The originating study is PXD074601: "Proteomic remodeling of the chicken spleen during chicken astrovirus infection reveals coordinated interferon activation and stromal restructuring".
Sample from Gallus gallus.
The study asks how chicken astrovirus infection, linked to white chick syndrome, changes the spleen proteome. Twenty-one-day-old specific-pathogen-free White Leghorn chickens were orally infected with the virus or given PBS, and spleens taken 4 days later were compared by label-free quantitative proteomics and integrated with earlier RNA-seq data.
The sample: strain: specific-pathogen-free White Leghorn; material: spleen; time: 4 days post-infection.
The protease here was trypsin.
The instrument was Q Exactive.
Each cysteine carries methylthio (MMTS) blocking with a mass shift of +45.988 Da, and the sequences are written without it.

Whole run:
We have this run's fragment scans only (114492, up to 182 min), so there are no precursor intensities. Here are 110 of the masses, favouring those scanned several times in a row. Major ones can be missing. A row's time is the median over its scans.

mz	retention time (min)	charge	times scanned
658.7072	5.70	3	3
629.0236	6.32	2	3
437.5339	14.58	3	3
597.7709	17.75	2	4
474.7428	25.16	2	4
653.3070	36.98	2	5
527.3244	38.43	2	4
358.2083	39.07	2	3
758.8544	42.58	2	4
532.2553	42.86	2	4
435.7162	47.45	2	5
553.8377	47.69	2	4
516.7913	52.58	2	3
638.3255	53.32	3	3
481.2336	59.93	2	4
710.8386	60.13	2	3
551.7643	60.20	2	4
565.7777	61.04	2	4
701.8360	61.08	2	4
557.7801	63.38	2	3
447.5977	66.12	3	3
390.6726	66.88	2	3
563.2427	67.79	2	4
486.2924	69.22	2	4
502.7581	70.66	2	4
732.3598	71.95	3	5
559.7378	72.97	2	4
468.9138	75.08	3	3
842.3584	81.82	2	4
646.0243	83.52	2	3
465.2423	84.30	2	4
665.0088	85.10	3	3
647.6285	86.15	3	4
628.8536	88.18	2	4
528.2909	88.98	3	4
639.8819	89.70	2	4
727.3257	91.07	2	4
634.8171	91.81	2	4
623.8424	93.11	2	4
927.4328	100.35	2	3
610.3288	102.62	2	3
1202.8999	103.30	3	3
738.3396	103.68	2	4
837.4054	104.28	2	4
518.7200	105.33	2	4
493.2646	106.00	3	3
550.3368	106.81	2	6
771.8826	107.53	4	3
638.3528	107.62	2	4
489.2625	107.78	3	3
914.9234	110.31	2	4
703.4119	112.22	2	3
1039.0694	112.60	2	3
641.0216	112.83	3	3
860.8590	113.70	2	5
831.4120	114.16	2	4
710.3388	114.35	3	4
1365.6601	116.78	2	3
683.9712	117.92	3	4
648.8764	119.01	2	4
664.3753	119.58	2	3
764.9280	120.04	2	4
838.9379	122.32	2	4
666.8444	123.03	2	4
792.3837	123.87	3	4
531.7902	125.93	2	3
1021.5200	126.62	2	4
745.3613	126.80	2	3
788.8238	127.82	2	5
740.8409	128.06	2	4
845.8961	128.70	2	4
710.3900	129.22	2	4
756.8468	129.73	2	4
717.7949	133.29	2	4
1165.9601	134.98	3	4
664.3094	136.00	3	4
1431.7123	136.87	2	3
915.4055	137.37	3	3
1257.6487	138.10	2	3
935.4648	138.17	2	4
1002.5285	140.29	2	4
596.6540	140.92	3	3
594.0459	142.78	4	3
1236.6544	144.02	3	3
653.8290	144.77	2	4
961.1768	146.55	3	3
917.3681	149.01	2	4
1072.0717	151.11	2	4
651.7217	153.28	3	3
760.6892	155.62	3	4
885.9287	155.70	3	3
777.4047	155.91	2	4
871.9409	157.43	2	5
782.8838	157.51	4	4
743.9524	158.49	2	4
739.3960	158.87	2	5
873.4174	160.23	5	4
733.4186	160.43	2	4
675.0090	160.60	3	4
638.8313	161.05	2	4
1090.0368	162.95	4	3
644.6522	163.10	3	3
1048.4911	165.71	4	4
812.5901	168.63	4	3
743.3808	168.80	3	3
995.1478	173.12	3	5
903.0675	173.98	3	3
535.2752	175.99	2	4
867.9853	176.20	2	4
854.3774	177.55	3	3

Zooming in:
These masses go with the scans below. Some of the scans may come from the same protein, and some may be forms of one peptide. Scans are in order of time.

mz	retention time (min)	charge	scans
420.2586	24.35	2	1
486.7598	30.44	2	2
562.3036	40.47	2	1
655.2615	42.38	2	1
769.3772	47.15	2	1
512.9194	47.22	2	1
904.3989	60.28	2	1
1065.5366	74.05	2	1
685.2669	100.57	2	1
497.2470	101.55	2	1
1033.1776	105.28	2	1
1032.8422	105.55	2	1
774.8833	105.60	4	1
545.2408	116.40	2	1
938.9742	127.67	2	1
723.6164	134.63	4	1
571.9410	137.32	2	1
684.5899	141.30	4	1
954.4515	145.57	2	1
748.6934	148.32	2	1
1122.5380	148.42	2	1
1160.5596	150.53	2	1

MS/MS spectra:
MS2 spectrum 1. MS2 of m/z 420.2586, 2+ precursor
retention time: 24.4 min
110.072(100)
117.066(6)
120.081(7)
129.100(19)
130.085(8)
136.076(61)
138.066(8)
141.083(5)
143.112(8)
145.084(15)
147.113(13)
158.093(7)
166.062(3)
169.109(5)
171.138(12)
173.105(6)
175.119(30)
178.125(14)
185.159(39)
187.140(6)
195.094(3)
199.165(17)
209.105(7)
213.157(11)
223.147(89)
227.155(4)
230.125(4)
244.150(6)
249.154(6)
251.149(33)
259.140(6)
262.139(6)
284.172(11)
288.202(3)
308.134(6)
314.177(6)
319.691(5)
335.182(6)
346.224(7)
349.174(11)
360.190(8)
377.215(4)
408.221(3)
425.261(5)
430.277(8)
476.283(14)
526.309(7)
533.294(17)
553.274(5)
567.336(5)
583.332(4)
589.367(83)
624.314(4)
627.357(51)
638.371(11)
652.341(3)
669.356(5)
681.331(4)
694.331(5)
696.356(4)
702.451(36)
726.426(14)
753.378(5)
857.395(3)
Best candidate: HIIVTTR (prob. 0.98)
Peaks accounted for: 175.119: y1 | 377.215: y3 | 476.283: y4 | 589.367: y5 | 702.451: y6 | 251.149: b2 | 158.093: y1-NH3 | 259.140: y2-NH3 | 360.190: y3-NH3 | 346.224: b3-H2O | 223.147: b4-H2O++ | 110.072: imm. H

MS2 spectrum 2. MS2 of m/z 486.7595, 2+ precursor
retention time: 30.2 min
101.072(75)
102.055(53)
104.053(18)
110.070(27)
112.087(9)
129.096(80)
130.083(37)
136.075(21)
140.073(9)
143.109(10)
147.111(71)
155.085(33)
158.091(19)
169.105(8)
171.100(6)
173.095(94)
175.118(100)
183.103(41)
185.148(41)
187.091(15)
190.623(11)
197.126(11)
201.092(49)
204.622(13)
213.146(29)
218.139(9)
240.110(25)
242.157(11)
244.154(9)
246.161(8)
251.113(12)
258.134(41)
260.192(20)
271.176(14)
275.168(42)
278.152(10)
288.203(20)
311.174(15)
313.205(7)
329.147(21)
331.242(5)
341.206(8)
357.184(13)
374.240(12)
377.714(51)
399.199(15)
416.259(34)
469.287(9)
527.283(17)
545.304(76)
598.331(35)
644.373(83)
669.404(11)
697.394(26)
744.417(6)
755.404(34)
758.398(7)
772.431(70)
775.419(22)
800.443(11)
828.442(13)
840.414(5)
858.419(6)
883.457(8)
Best candidate: AEQVEQIR (prob. 0.99)
Peaks accounted for: 175.118: y1 | 288.203: y2 | 416.259: y3 | 545.304: y4 | 644.373: y5 | 772.431: y6 | 329.147: b3 | 158.091: y1-NH3 | 271.176: y2-NH3 | 755.404: y6-NH3 | 377.714: y6-H2O++ | 883.457: y7-H2O | 101.072: imm. Q | 102.055: imm. E | 112.087: imm. R-NH3

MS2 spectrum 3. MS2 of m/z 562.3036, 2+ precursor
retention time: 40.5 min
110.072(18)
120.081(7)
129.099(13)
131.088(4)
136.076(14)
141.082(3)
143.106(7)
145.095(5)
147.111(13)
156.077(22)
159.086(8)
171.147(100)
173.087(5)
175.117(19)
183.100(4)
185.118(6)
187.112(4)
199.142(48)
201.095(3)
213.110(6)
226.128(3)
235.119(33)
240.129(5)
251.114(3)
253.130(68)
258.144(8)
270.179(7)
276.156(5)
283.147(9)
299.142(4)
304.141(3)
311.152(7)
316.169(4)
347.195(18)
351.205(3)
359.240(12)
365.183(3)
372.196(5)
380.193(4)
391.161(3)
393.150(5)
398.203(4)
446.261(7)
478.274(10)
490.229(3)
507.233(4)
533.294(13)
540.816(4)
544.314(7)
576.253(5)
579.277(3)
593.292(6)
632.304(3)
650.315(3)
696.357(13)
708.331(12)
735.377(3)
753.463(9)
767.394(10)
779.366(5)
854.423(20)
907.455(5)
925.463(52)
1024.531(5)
Best candidate: VVASAYSVAEK (prob. 0.99)
Peaks accounted for: 147.111: y1 | 276.156: y2 | 347.195: y3 | 446.261: y4 | 533.294: y5 | 696.357: y6 | 767.394: y7 | 854.423: y8 | 925.463: y9 | 1024.531: y10 | 199.142: b2 | 270.179: b3 | 258.144: y2-H2O | 907.455: y9-H2O | 171.147: a2 | 136.076: imm. Y

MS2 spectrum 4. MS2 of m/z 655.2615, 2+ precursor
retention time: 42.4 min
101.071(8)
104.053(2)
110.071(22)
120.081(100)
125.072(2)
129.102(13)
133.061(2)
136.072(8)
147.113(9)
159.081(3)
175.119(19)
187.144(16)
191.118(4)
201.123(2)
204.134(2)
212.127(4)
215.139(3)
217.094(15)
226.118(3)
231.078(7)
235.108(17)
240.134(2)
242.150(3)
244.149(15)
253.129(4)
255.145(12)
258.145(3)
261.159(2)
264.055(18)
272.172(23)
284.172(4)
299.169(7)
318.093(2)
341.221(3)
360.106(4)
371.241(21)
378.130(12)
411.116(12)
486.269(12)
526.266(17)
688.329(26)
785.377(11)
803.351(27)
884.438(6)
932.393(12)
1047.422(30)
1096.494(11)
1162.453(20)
Best candidate: FDDEDSDDVPR (prob. 0.99)
Peaks accounted for: 175.119: y1 | 272.172: y2 | 371.241: y3 | 486.269: y4 | 688.329: y6 | 803.351: y7 | 932.393: y8 | 1047.422: y9 | 1162.453: y10 | 378.130: b3 | 255.145: y2-NH3 | 235.108: a2 | 318.093: int DSD | 360.106: int DDE | 120.081: imm. F

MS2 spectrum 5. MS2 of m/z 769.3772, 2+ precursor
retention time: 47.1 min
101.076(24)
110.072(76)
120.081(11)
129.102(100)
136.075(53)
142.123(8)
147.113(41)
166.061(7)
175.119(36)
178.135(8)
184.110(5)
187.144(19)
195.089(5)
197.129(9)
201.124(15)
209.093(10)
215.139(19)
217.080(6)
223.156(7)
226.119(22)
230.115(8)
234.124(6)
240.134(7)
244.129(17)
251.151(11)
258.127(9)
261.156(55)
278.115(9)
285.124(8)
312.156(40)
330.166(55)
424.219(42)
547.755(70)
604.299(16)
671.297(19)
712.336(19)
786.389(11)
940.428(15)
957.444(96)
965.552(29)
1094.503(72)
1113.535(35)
Best candidate: ITDIHGNSFQYNK at M+1 (prob. 0.99)
Peaks accounted for: 147.113: y1 | 261.156: y2 | 424.219: y3 | 957.444: y8 | 1094.503: y9 | 547.755: y9++ | 604.299: y10++ | 712.336: y12++ | 215.139: b2 | 330.166: b3 | 1113.535: b10 | 129.102: y1-H2O | 244.129: y2-NH3 | 197.129: b2-H2O | 312.156: b3-H2O | 187.144: a2 | 195.089: int HG | 217.080: int TD | 223.156: int IH-CO | 251.151: int IH | 278.115: int YN | 110.072: imm. H | 120.081: imm. F | 136.075: imm. Y

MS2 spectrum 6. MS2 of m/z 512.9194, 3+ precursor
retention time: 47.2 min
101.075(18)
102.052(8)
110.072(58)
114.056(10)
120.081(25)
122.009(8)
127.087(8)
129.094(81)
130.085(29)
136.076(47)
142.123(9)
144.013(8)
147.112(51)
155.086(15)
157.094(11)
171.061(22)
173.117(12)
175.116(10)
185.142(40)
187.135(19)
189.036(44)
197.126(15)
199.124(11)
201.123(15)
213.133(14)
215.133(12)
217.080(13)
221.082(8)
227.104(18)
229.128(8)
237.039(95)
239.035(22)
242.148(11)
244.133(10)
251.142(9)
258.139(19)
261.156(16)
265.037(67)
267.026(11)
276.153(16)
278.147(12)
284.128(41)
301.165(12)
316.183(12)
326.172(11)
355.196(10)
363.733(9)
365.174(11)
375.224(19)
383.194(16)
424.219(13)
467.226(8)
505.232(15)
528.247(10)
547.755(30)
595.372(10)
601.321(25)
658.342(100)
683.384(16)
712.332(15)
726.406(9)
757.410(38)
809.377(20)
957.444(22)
Best candidate: ITDIHGNSFQYNK (prob. 0.99)
Peaks accounted for: 147.112: y1 | 261.156: y2 | 424.219: y3 | 957.444: y8 | 547.755: y9++ | 712.332: y12++ | 130.085: y1-NH3 | 197.126: b2-H2O | 467.226: int TDIH | 110.072: imm. H | 120.081: imm. F | 136.076: imm. Y

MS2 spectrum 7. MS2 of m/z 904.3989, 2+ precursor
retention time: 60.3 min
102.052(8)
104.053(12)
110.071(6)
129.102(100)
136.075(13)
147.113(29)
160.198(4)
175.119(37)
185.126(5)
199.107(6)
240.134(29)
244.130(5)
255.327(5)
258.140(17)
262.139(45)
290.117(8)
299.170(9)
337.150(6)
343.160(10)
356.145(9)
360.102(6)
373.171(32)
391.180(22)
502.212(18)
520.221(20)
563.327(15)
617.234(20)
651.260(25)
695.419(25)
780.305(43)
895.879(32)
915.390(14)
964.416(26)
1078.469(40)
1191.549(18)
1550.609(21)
Best candidate: KEDEDINAIEMEEDK (prob. 0.99)
Peaks accounted for: 147.113: y1 | 262.139: y2 | 391.180: y3 | 520.221: y4 | 651.260: y5 | 780.305: y6 | 964.416: y8 | 1078.469: y9 | 1191.549: y10 | 258.140: b2 | 373.171: b3 | 502.212: b4 | 617.234: b5 | 915.390: b8 | 129.102: y1-H2O | 244.130: y2-H2O | 240.134: b2-H2O | 356.145: b3-NH3 | 895.879: prec-NH3++ | 185.126: int AI | 299.170: int INA | 343.160: int DIN | 360.102: int DED | 104.053: imm. M

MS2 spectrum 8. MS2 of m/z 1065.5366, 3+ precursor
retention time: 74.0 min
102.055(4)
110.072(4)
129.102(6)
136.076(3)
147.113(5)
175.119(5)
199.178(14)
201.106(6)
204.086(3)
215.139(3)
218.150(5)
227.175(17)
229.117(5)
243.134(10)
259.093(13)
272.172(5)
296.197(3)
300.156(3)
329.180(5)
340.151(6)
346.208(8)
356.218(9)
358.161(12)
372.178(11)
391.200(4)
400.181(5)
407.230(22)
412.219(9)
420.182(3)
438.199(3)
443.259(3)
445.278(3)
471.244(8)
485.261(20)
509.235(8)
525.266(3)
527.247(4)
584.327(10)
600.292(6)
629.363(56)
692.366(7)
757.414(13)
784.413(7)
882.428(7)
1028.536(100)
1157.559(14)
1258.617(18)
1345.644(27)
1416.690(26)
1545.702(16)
Best candidate: unknown

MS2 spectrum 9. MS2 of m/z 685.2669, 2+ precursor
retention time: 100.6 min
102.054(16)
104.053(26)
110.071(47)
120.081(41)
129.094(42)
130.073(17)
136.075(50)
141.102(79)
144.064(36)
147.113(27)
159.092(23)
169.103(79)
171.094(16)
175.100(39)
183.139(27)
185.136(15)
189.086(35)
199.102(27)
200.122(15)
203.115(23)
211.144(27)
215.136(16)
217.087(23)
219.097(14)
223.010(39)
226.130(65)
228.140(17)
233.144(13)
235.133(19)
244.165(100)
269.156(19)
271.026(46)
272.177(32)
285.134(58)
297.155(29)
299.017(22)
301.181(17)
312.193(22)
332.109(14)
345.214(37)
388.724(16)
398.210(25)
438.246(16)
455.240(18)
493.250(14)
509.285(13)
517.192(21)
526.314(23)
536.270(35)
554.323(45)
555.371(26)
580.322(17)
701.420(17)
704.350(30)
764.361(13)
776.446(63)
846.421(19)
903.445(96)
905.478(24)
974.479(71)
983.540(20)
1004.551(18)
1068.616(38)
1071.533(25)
Best candidate: CCPAGAACPITPK (prob. 0.99)
Peaks accounted for: 147.113: y1 | 244.165: y2 | 345.214: y3 | 704.350: y6 | 846.421: y8 | 903.445: y9 | 974.479: y10 | 1071.533: y11 | 536.270: y11++ | 297.155: int PAGA | 312.193: int PIT | 517.192: int PAGAAC
Likely interfering peptide: DTSEDMEELVEPVAAHGPK (3+), giving 438.246: y4 | 509.285: y5 | 580.322: y6 | 776.446: y8 | 905.478: y9 | 1004.551: y10

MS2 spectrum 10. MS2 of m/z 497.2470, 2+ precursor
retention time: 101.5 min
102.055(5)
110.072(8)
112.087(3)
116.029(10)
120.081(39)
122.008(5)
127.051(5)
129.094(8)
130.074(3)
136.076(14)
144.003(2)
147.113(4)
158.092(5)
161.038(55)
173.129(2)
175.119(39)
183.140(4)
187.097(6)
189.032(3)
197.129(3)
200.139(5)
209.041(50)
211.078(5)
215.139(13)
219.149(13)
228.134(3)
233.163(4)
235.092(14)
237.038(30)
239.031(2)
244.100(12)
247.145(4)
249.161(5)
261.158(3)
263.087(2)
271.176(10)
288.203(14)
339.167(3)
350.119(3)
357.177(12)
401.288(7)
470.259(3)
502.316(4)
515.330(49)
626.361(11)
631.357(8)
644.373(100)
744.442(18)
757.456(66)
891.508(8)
Best candidate: SCIENILR (prob. 0.99)
Peaks accounted for: 175.119: y1 | 288.203: y2 | 401.288: y3 | 515.330: y4 | 644.373: y5 | 757.456: y6 | 237.038: b2 | 350.119: b3 | 158.092: y1-NH3 | 271.176: y2-NH3 | 626.361: y5-H2O | 209.041: a2 | 200.139: int NI-CO | 228.134: int NI | 235.092: int CI-CO | 263.087: int CI | 339.167: int IEN-H2O | 357.177: int IEN | 470.259: int IENI | 102.055: imm. E | 112.087: imm. R-NH3

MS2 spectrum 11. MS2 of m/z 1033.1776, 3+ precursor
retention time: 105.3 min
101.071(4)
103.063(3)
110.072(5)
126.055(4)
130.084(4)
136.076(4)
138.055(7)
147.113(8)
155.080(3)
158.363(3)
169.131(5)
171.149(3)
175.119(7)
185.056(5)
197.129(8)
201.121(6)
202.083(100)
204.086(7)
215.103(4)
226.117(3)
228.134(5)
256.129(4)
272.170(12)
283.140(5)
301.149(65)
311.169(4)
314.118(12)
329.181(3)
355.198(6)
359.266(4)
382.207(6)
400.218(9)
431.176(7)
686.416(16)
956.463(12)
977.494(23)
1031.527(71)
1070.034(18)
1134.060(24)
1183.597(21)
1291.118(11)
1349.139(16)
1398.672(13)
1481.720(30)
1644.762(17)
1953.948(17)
Best candidate: SNVVDDTVQANPVLYGPQDKPDHCVVIK at M+1 (prob. 0.90)
Peaks accounted for: 147.113: y1 | 359.266: y3 | 956.463: y8 | 1481.720: y13 | 1644.762: y14 | 1953.948: y17 | 977.494: y17++ | 1070.034: y19++ | 1134.060: y20++ | 1183.597: y21++ | 1349.139: y24++ | 1398.672: y25++ | 202.083: b2 | 301.149: b3 | 400.218: b4 | 130.084: y1-NH3 | 185.056: b2-NH3 | 283.140: b3-H2O | 382.207: b4-H2O | 155.080: int GP | 169.131: int PV-CO | 197.129: int PV | 201.121: int TV | 215.103: int VD | 226.117: int PQ | 228.134: int VQ | 311.169: int NPV | 329.181: int TVQ | 431.176: int VDDT | 101.071: imm. Q | 110.072: imm. H | 136.076: imm. Y

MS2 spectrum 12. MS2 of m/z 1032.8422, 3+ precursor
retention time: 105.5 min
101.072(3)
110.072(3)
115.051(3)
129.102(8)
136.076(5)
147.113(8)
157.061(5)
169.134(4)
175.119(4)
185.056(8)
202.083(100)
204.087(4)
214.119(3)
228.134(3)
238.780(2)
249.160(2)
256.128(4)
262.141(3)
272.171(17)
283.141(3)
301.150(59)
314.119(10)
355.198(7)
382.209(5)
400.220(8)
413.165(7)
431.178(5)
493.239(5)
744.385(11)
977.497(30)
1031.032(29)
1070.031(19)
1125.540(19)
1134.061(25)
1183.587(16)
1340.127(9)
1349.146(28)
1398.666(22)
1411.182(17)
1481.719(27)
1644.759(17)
Best candidate: SNVVDDTVQANPVLYGPQDKPDHCVVIK (prob. 0.90)
Peaks accounted for: 147.113: y1 | 744.385: y6 | 1481.719: y13 | 1644.759: y14 | 977.497: y17++ | 1070.031: y19++ | 1134.061: y20++ | 1183.587: y21++ | 1349.146: y24++ | 1398.666: y25++ | 202.083: b2 | 301.150: b3 | 400.220: b4 | 129.102: y1-H2O | 1340.127: y24-H2O++ | 185.056: b2-NH3 | 283.141: b3-H2O | 382.209: b4-H2O | 1125.540: b11-H2O | 214.119: int NV | 228.134: int VQ | 431.178: int VDDT | 101.072: imm. Q | 110.072: imm. H | 136.076: imm. Y

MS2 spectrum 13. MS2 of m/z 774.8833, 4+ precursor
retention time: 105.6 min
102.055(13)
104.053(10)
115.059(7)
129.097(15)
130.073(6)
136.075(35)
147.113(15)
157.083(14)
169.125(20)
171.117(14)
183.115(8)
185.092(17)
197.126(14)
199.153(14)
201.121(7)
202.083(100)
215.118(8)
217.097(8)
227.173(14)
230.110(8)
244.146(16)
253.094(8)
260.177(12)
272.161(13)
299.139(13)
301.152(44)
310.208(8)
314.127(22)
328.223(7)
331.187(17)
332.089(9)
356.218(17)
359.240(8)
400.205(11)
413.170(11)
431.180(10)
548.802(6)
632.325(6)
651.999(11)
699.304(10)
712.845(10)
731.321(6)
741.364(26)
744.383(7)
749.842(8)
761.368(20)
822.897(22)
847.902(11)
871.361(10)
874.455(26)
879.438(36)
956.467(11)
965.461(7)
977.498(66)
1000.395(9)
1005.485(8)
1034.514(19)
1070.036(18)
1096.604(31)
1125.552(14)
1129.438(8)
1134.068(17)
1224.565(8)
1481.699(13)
The same neutral mass as scan 12, at another charge and at about the same time. Recurring here: scan 12's b2, b3, y1, y6, y13, y17++, y19++ and y20++.
Best candidate: SNVVDDTVQANPVLYGPQDKPDHCVVIK (prob. 0.99)
Peaks accounted for: 147.113: y1 | 744.383: y6 | 956.467: y8 | 712.845: y12++ | 1481.699: y13 | 741.364: y13++ | 822.897: y14++ | 879.438: y15++ | 977.498: y17++ | 651.999: y17+++ | 1034.514: y18++ | 1070.036: y19++ | 1134.068: y20++ | 202.083: b2 | 301.152: b3 | 731.321: b7 | 1125.552: y20-NH3++ | 197.126: int PV | 201.121: int TV | 253.094: int DH | 431.180: int VDDT | 136.075: imm. Y

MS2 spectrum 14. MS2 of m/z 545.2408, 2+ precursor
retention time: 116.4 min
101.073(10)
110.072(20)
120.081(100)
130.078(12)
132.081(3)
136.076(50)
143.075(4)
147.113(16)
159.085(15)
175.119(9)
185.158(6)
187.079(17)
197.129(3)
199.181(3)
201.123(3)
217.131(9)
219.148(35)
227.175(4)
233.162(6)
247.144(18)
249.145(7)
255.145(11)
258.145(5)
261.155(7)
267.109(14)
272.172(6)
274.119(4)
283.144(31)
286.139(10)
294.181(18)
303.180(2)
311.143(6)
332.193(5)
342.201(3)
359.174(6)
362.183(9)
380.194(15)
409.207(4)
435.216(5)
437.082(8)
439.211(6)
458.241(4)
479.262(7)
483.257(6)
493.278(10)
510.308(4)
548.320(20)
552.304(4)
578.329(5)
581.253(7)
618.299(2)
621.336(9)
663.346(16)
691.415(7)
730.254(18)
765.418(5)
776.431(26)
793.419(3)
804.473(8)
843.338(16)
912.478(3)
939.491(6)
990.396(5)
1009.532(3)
Best candidate: VFICGDDFK (prob. 0.99)
Peaks accounted for: 147.113: y1 | 294.181: y2 | 409.207: y3 | 581.253: y5 | 730.254: y6 | 843.338: y7 | 247.144: b2 | 219.148: a2 | 437.082: int CGDD | 120.081: imm. F
Likely interfering peptide: HELLQPFNVLYEK (3+), giving 267.109: b2 | 380.194: b3 | 493.278: b4 | 552.304: y4 | 621.336: b5 | 765.418: y6 | 912.478: y7 | 1009.532: y8

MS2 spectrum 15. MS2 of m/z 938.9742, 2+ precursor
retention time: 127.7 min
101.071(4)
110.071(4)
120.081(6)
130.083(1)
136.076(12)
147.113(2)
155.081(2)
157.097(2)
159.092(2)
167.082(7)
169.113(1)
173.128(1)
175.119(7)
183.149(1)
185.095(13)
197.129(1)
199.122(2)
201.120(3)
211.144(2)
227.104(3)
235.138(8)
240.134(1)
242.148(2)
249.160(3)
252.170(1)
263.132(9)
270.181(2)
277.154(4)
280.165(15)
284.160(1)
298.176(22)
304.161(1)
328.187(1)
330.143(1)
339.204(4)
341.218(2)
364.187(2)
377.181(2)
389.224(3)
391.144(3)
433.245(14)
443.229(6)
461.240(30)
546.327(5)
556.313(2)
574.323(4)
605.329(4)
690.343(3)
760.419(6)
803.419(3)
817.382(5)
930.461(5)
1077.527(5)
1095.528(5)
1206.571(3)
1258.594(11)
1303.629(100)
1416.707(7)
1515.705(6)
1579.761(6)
Best candidate: PSIYIPEFIAANQEER (prob. 0.99)
Peaks accounted for: 175.119: y1 | 304.161: y2 | 817.382: y7 | 930.461: y8 | 1077.527: y9 | 1206.571: y10 | 1303.629: y11 | 1416.707: y12 | 1579.761: y13 | 185.095: b2 | 298.176: b3 | 461.240: b4 | 574.323: b5 | 167.082: b2-H2O | 280.165: b3-H2O | 443.229: b4-H2O | 556.313: b5-H2O | 157.097: a2 | 270.181: a3 | 433.245: a4 | 546.327: a5 | 183.149: int IP-CO | 211.144: int IP | 227.104: int PE | 249.160: int IY-CO | 277.154: int IY | 364.187: int SIY | 101.071: imm. Q | 120.081: imm. F | 136.076: imm. Y

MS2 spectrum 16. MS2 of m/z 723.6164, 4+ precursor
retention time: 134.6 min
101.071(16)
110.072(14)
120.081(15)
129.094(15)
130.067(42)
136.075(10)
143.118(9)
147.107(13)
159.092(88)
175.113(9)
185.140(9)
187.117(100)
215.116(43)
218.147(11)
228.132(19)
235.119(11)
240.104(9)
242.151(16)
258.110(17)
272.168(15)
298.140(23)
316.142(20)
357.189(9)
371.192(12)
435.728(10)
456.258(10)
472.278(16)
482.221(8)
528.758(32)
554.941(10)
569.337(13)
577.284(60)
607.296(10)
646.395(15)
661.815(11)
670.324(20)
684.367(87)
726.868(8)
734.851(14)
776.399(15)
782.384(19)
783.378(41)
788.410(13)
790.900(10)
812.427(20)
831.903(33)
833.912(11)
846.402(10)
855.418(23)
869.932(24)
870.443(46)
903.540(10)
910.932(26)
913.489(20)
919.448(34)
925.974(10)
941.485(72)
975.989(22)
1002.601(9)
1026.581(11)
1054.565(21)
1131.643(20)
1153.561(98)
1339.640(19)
Best candidate: RAEVLDWALQEQLWPHMEQMKPR (prob. 0.99)
Peaks accounted for: 272.168: y2 | 788.410: y6 | 919.448: y7 | 528.758: y8++ | 1153.561: y9 | 577.284: y9++ | 1339.640: y10 | 670.324: y10++ | 726.868: y11++ | 790.900: y12++ | 855.418: y13++ | 975.989: y15++ | 357.189: b3 | 456.258: b4 | 569.337: b5 | 684.367: b6 | 870.443: b7 | 435.728: b7++ | 941.485: b8 | 1054.565: b9 | 661.815: y10-NH3++ | 782.384: y12-NH3++ | 846.402: y13-H2O++ | 910.932: y14-NH3++ | 913.489: a8 | 235.119: int PH | 242.151: int LQ | 258.110: int QE | 371.192: int LQE | 101.071: imm. Q | 110.072: imm. H | 159.092: imm. W

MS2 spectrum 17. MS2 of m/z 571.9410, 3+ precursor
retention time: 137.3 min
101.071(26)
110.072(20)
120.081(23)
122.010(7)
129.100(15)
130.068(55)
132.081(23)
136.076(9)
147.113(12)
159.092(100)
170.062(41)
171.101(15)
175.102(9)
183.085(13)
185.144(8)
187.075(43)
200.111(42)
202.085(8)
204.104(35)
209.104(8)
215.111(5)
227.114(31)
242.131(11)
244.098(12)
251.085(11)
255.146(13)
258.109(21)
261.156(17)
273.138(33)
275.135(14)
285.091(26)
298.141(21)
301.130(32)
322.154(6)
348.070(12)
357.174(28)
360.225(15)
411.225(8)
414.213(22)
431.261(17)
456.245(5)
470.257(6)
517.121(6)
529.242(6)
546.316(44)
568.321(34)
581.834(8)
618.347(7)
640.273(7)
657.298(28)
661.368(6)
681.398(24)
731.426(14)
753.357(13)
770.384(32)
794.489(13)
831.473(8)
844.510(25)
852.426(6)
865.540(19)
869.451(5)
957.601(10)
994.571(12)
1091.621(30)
Best candidate: WDTCAPEAILHAVGGK (prob. 0.99)
Peaks accounted for: 147.113: y1 | 261.156: y3 | 360.225: y4 | 431.261: y5 | 568.321: y6 | 794.489: y8 | 994.571: y10 | 1091.621: y11 | 546.316: y11++ | 581.834: y12++ | 298.141: int APE | 411.225: int PEAI | 661.368: int PEAILH | 110.072: imm. H | 159.092: imm. W
Likely interfering peptide: NWIDQIVAQG (2+), giving 275.135: y3 | 301.130: b2 | 414.213: b3 | 529.242: b4 | 657.298: b5 | 770.384: b6 | 869.451: b7

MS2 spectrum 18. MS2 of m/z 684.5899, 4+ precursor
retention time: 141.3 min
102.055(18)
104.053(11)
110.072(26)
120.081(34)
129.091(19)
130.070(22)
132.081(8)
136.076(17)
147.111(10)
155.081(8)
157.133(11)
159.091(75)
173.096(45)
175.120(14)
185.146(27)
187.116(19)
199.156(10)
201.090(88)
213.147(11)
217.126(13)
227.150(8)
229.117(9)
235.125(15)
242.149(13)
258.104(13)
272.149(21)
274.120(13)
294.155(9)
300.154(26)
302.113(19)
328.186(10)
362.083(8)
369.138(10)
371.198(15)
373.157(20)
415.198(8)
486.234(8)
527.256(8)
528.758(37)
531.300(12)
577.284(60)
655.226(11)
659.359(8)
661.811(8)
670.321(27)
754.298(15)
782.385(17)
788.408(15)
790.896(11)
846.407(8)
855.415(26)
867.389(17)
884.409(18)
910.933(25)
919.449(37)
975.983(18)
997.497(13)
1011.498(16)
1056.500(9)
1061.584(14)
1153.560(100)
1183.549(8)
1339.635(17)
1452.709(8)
Relative to scan 16, the neutral mass is about 156.11 Da lighter. Recurring here: scan 16's y8++, y9, y9++, y10, y10++, y12++, y13++ and y15++. Shifted by that mass: scan 16's b4 to 300.154 (b3 here).
Best candidate: AEVLDWALQEQLWPHMEQMKPR (prob. 0.99)
Peaks accounted for: 175.120: y1 | 531.300: y4 | 659.359: y5 | 788.408: y6 | 919.449: y7 | 1056.500: y8 | 528.758: y8++ | 1153.560: y9 | 577.284: y9++ | 1339.635: y10 | 670.321: y10++ | 1452.709: y11 | 790.896: y12++ | 855.415: y13++ | 975.983: y15++ | 1011.498: y16++ | 201.090: b2 | 300.154: b3 | 661.811: y10-NH3++ | 782.385: y12-NH3++ | 846.407: y13-H2O++ | 910.933: y14-NH3++ | 229.117: int EV | 242.149: int LQ | 274.120: int DW-CO | 302.113: int DW | 328.186: int VLD | 415.198: int LDW | 486.234: int LDWA | 754.298: int PHMEQM | 102.055: imm. E | 104.053: imm. M | 110.072: imm. H | 159.091: imm. W

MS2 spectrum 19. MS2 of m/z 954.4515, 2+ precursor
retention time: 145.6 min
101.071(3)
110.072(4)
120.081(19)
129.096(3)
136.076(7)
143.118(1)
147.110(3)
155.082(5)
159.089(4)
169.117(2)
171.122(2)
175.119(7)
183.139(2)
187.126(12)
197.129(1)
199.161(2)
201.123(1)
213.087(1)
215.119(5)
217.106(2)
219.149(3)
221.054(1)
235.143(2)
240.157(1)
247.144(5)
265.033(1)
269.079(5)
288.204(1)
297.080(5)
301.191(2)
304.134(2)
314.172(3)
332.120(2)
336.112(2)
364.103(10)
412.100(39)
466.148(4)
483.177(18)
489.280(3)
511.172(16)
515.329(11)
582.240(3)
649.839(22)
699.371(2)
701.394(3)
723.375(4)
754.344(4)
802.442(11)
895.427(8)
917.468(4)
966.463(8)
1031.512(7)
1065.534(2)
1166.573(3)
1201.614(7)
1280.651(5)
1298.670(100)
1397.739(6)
Best candidate: FCDVVPGLNDTADNLLR (prob. 0.99)
Peaks accounted for: 175.119: y1 | 288.204: y2 | 515.329: y4 | 701.394: y6 | 802.442: y7 | 917.468: y8 | 1031.512: y9 | 1201.614: y11 | 1298.670: y12 | 649.839: y12++ | 1397.739: y13 | 699.371: y13++ | 412.100: b3 | 511.172: b4 | 1280.651: y12-H2O | 269.079: a2 | 483.177: a4 | 155.082: int PG | 197.129: int VP | 265.033: int CD | 314.172: int DVV | 120.081: imm. F

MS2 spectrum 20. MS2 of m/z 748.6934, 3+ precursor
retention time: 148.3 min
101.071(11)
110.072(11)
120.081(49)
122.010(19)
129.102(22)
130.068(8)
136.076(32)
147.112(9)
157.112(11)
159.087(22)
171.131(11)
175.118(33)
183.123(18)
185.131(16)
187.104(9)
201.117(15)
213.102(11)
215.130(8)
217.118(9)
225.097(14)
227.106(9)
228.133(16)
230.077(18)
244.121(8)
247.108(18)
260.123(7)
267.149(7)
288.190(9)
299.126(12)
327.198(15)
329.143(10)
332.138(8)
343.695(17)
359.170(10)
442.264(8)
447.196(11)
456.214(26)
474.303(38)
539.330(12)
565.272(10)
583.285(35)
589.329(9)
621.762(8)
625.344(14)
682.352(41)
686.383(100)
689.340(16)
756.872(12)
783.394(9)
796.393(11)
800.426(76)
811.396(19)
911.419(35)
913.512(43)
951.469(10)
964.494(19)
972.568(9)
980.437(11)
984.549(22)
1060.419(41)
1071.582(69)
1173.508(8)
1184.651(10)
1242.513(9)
Best candidate: SHGSTLVNDCISALNPDSVIR (prob. 0.99)
Peaks accounted for: 175.118: y1 | 474.303: y4 | 589.329: y5 | 686.383: y6 | 343.695: y6++ | 800.426: y7 | 913.512: y8 | 984.549: y9 | 1071.582: y10 | 1184.651: y11 | 225.097: b2 | 583.285: b6 | 682.352: b7 | 796.393: b8 | 911.419: b9 | 456.214: b9++ | 1060.419: b10 | 1173.508: b11 | 783.394: y7-NH3 | 565.272: b6-H2O | 1242.513: b12-H2O | 621.762: b12-H2O++ | 228.133: int LN | 230.077: int ND | 329.143: int VND | 110.072: imm. H

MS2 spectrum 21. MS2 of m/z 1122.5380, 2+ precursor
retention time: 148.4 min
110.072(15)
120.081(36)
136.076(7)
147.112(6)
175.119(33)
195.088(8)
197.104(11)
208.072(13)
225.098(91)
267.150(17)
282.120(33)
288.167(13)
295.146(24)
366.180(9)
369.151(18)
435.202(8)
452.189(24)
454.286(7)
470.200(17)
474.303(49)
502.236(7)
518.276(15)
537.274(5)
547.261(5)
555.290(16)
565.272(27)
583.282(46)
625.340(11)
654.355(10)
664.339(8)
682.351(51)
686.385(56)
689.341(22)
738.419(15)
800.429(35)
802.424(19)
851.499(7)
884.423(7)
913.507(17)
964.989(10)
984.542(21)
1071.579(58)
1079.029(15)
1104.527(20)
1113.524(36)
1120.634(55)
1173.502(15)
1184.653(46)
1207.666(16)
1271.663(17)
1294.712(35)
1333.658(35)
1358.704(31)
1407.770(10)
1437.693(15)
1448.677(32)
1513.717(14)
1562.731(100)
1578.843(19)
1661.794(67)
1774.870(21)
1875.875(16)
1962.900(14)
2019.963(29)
The same neutral mass as scan 20, in a different charge state and at about the same time. The peaks in common include that scan's y1, y4, y6, y7, y8, y9, y10 and y11.
Best candidate: SHGSTLVNDCISALNPDSVIR (prob. 0.99)
Peaks accounted for: 175.119: y1 | 474.303: y4 | 686.385: y6 | 800.429: y7 | 913.507: y8 | 984.542: y9 | 1071.579: y10 | 1184.653: y11 | 1333.658: y12 | 1448.677: y13 | 1562.731: y14 | 1661.794: y15 | 1774.870: y16 | 2019.963: y19 | 1079.029: y20++ | 225.098: b2 | 282.120: b3 | 369.151: b4 | 470.200: b5 | 583.282: b6 | 682.351: b7 | 1173.502: b11 | 452.189: b5-H2O | 565.272: b6-H2O | 664.339: b7-H2O | 197.104: a2 | 555.290: a6 | 654.355: a7 | 1113.524: prec-H2O++ | 195.088: int HG | 110.072: imm. H

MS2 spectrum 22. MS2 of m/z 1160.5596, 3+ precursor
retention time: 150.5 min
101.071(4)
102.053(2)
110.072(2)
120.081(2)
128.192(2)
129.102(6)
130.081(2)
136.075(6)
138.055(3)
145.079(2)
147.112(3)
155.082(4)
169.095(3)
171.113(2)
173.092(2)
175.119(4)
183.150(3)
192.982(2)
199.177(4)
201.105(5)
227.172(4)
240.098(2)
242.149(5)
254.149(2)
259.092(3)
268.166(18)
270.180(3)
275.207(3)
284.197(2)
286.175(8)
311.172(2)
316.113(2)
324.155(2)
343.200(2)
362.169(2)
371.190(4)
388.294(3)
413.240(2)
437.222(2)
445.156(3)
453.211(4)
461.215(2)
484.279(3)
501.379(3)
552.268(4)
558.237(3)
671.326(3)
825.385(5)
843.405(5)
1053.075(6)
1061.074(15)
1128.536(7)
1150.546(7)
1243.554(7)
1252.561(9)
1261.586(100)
Best candidate: ATIIGEEELPPEEVNEELIEDGYCEEILKK at M+2 (prob. 0.90)
Peaks accounted for: 147.112: y1 | 275.207: y2 | 388.294: y3 | 501.379: y4 | 1128.536: y9 | 1243.554: y10 | 1261.586: y21++ | 173.092: b2 | 286.175: b3 | 843.405: b8 | 129.102: y1-H2O | 155.082: b2-H2O | 268.166: b3-H2O | 825.385: b8-H2O | 171.113: int IG | 227.172: int II | 259.092: int EE | 284.197: int IIG | 316.113: int GEE | 324.155: int PPE | 413.240: int IIGE | 445.156: int GEEE | 552.268: int PPEEV | 102.053: imm. E | 136.075: imm. Y

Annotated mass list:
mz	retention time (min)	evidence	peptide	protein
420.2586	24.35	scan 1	HIIVTTR	BPNT1
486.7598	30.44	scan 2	AEQVEQIR	ISYNA1
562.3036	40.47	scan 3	VVASAYSVAEK	BPNT1
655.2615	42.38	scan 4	FDDEDSDDVPR	RBM25
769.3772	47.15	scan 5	ITDIHGNSFQYNK at M+1	BPNT1
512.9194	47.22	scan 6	ITDIHGNSFQYNK	BPNT1
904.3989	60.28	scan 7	KEDEDINAIEMEEDK	RBM25
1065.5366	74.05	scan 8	unlabelled	-
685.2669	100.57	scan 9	CCPAGAACPITPK	ISYNA1
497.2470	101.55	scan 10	SCIENILR	ISYNA1
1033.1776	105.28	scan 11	SNVVDDTVQANPVLYGPQDKPDHCVVIK at M+1	ISYNA1
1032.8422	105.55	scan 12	SNVVDDTVQANPVLYGPQDKPDHCVVIK	ISYNA1
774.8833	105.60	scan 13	SNVVDDTVQANPVLYGPQDKPDHCVVIK	ISYNA1
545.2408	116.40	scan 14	VFICGDDFK	ISYNA1
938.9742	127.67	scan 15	PSIYIPEFIAANQEER	ISYNA1
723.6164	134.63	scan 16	RAEVLDWALQEQLWPHMEQMKPR	ISYNA1
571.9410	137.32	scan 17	WDTCAPEAILHAVGGK	BPNT1
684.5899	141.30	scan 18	AEVLDWALQEQLWPHMEQMKPR	ISYNA1
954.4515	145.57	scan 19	FCDVVPGLNDTADNLLR	ISYNA1
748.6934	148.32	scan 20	SHGSTLVNDCISALNPDSVIR	BPNT1
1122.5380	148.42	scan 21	SHGSTLVNDCISALNPDSVIR	BPNT1
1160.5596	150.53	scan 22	ATIIGEEELPPEEVNEELIEDGYCEEILKK at M+2	BPNT1

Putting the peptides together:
- Scans 1, 3, 5, 6, 17, 20, 21 and 22: 6 peptides of 3'(2'),5'-bisphosphate nucleotidase 1 (BPNT1, A0A8V0YUH9). These scans cover residues 71-81, 129-158, 250-277 and 306-334 of its 368 residues.
- Scans 2, 9, 10, 11, 12, 13, 14, 15, 16, 18 and 19: 9 peptides of inositol-3-phosphate synthase (ISYNA1, A0A8V1A7J6). These scans cover residues 150-188, 198-205, 231-247, 294-302, 354-381, 481-488 and 515-527 of its 598 residues.
- Scans 4 and 7: 2 peptides of RNA-binding protein 25 (RBM25, A0A8V0ZGT8). These scans cover residues 241-255 and 672-682 of its 817 residues.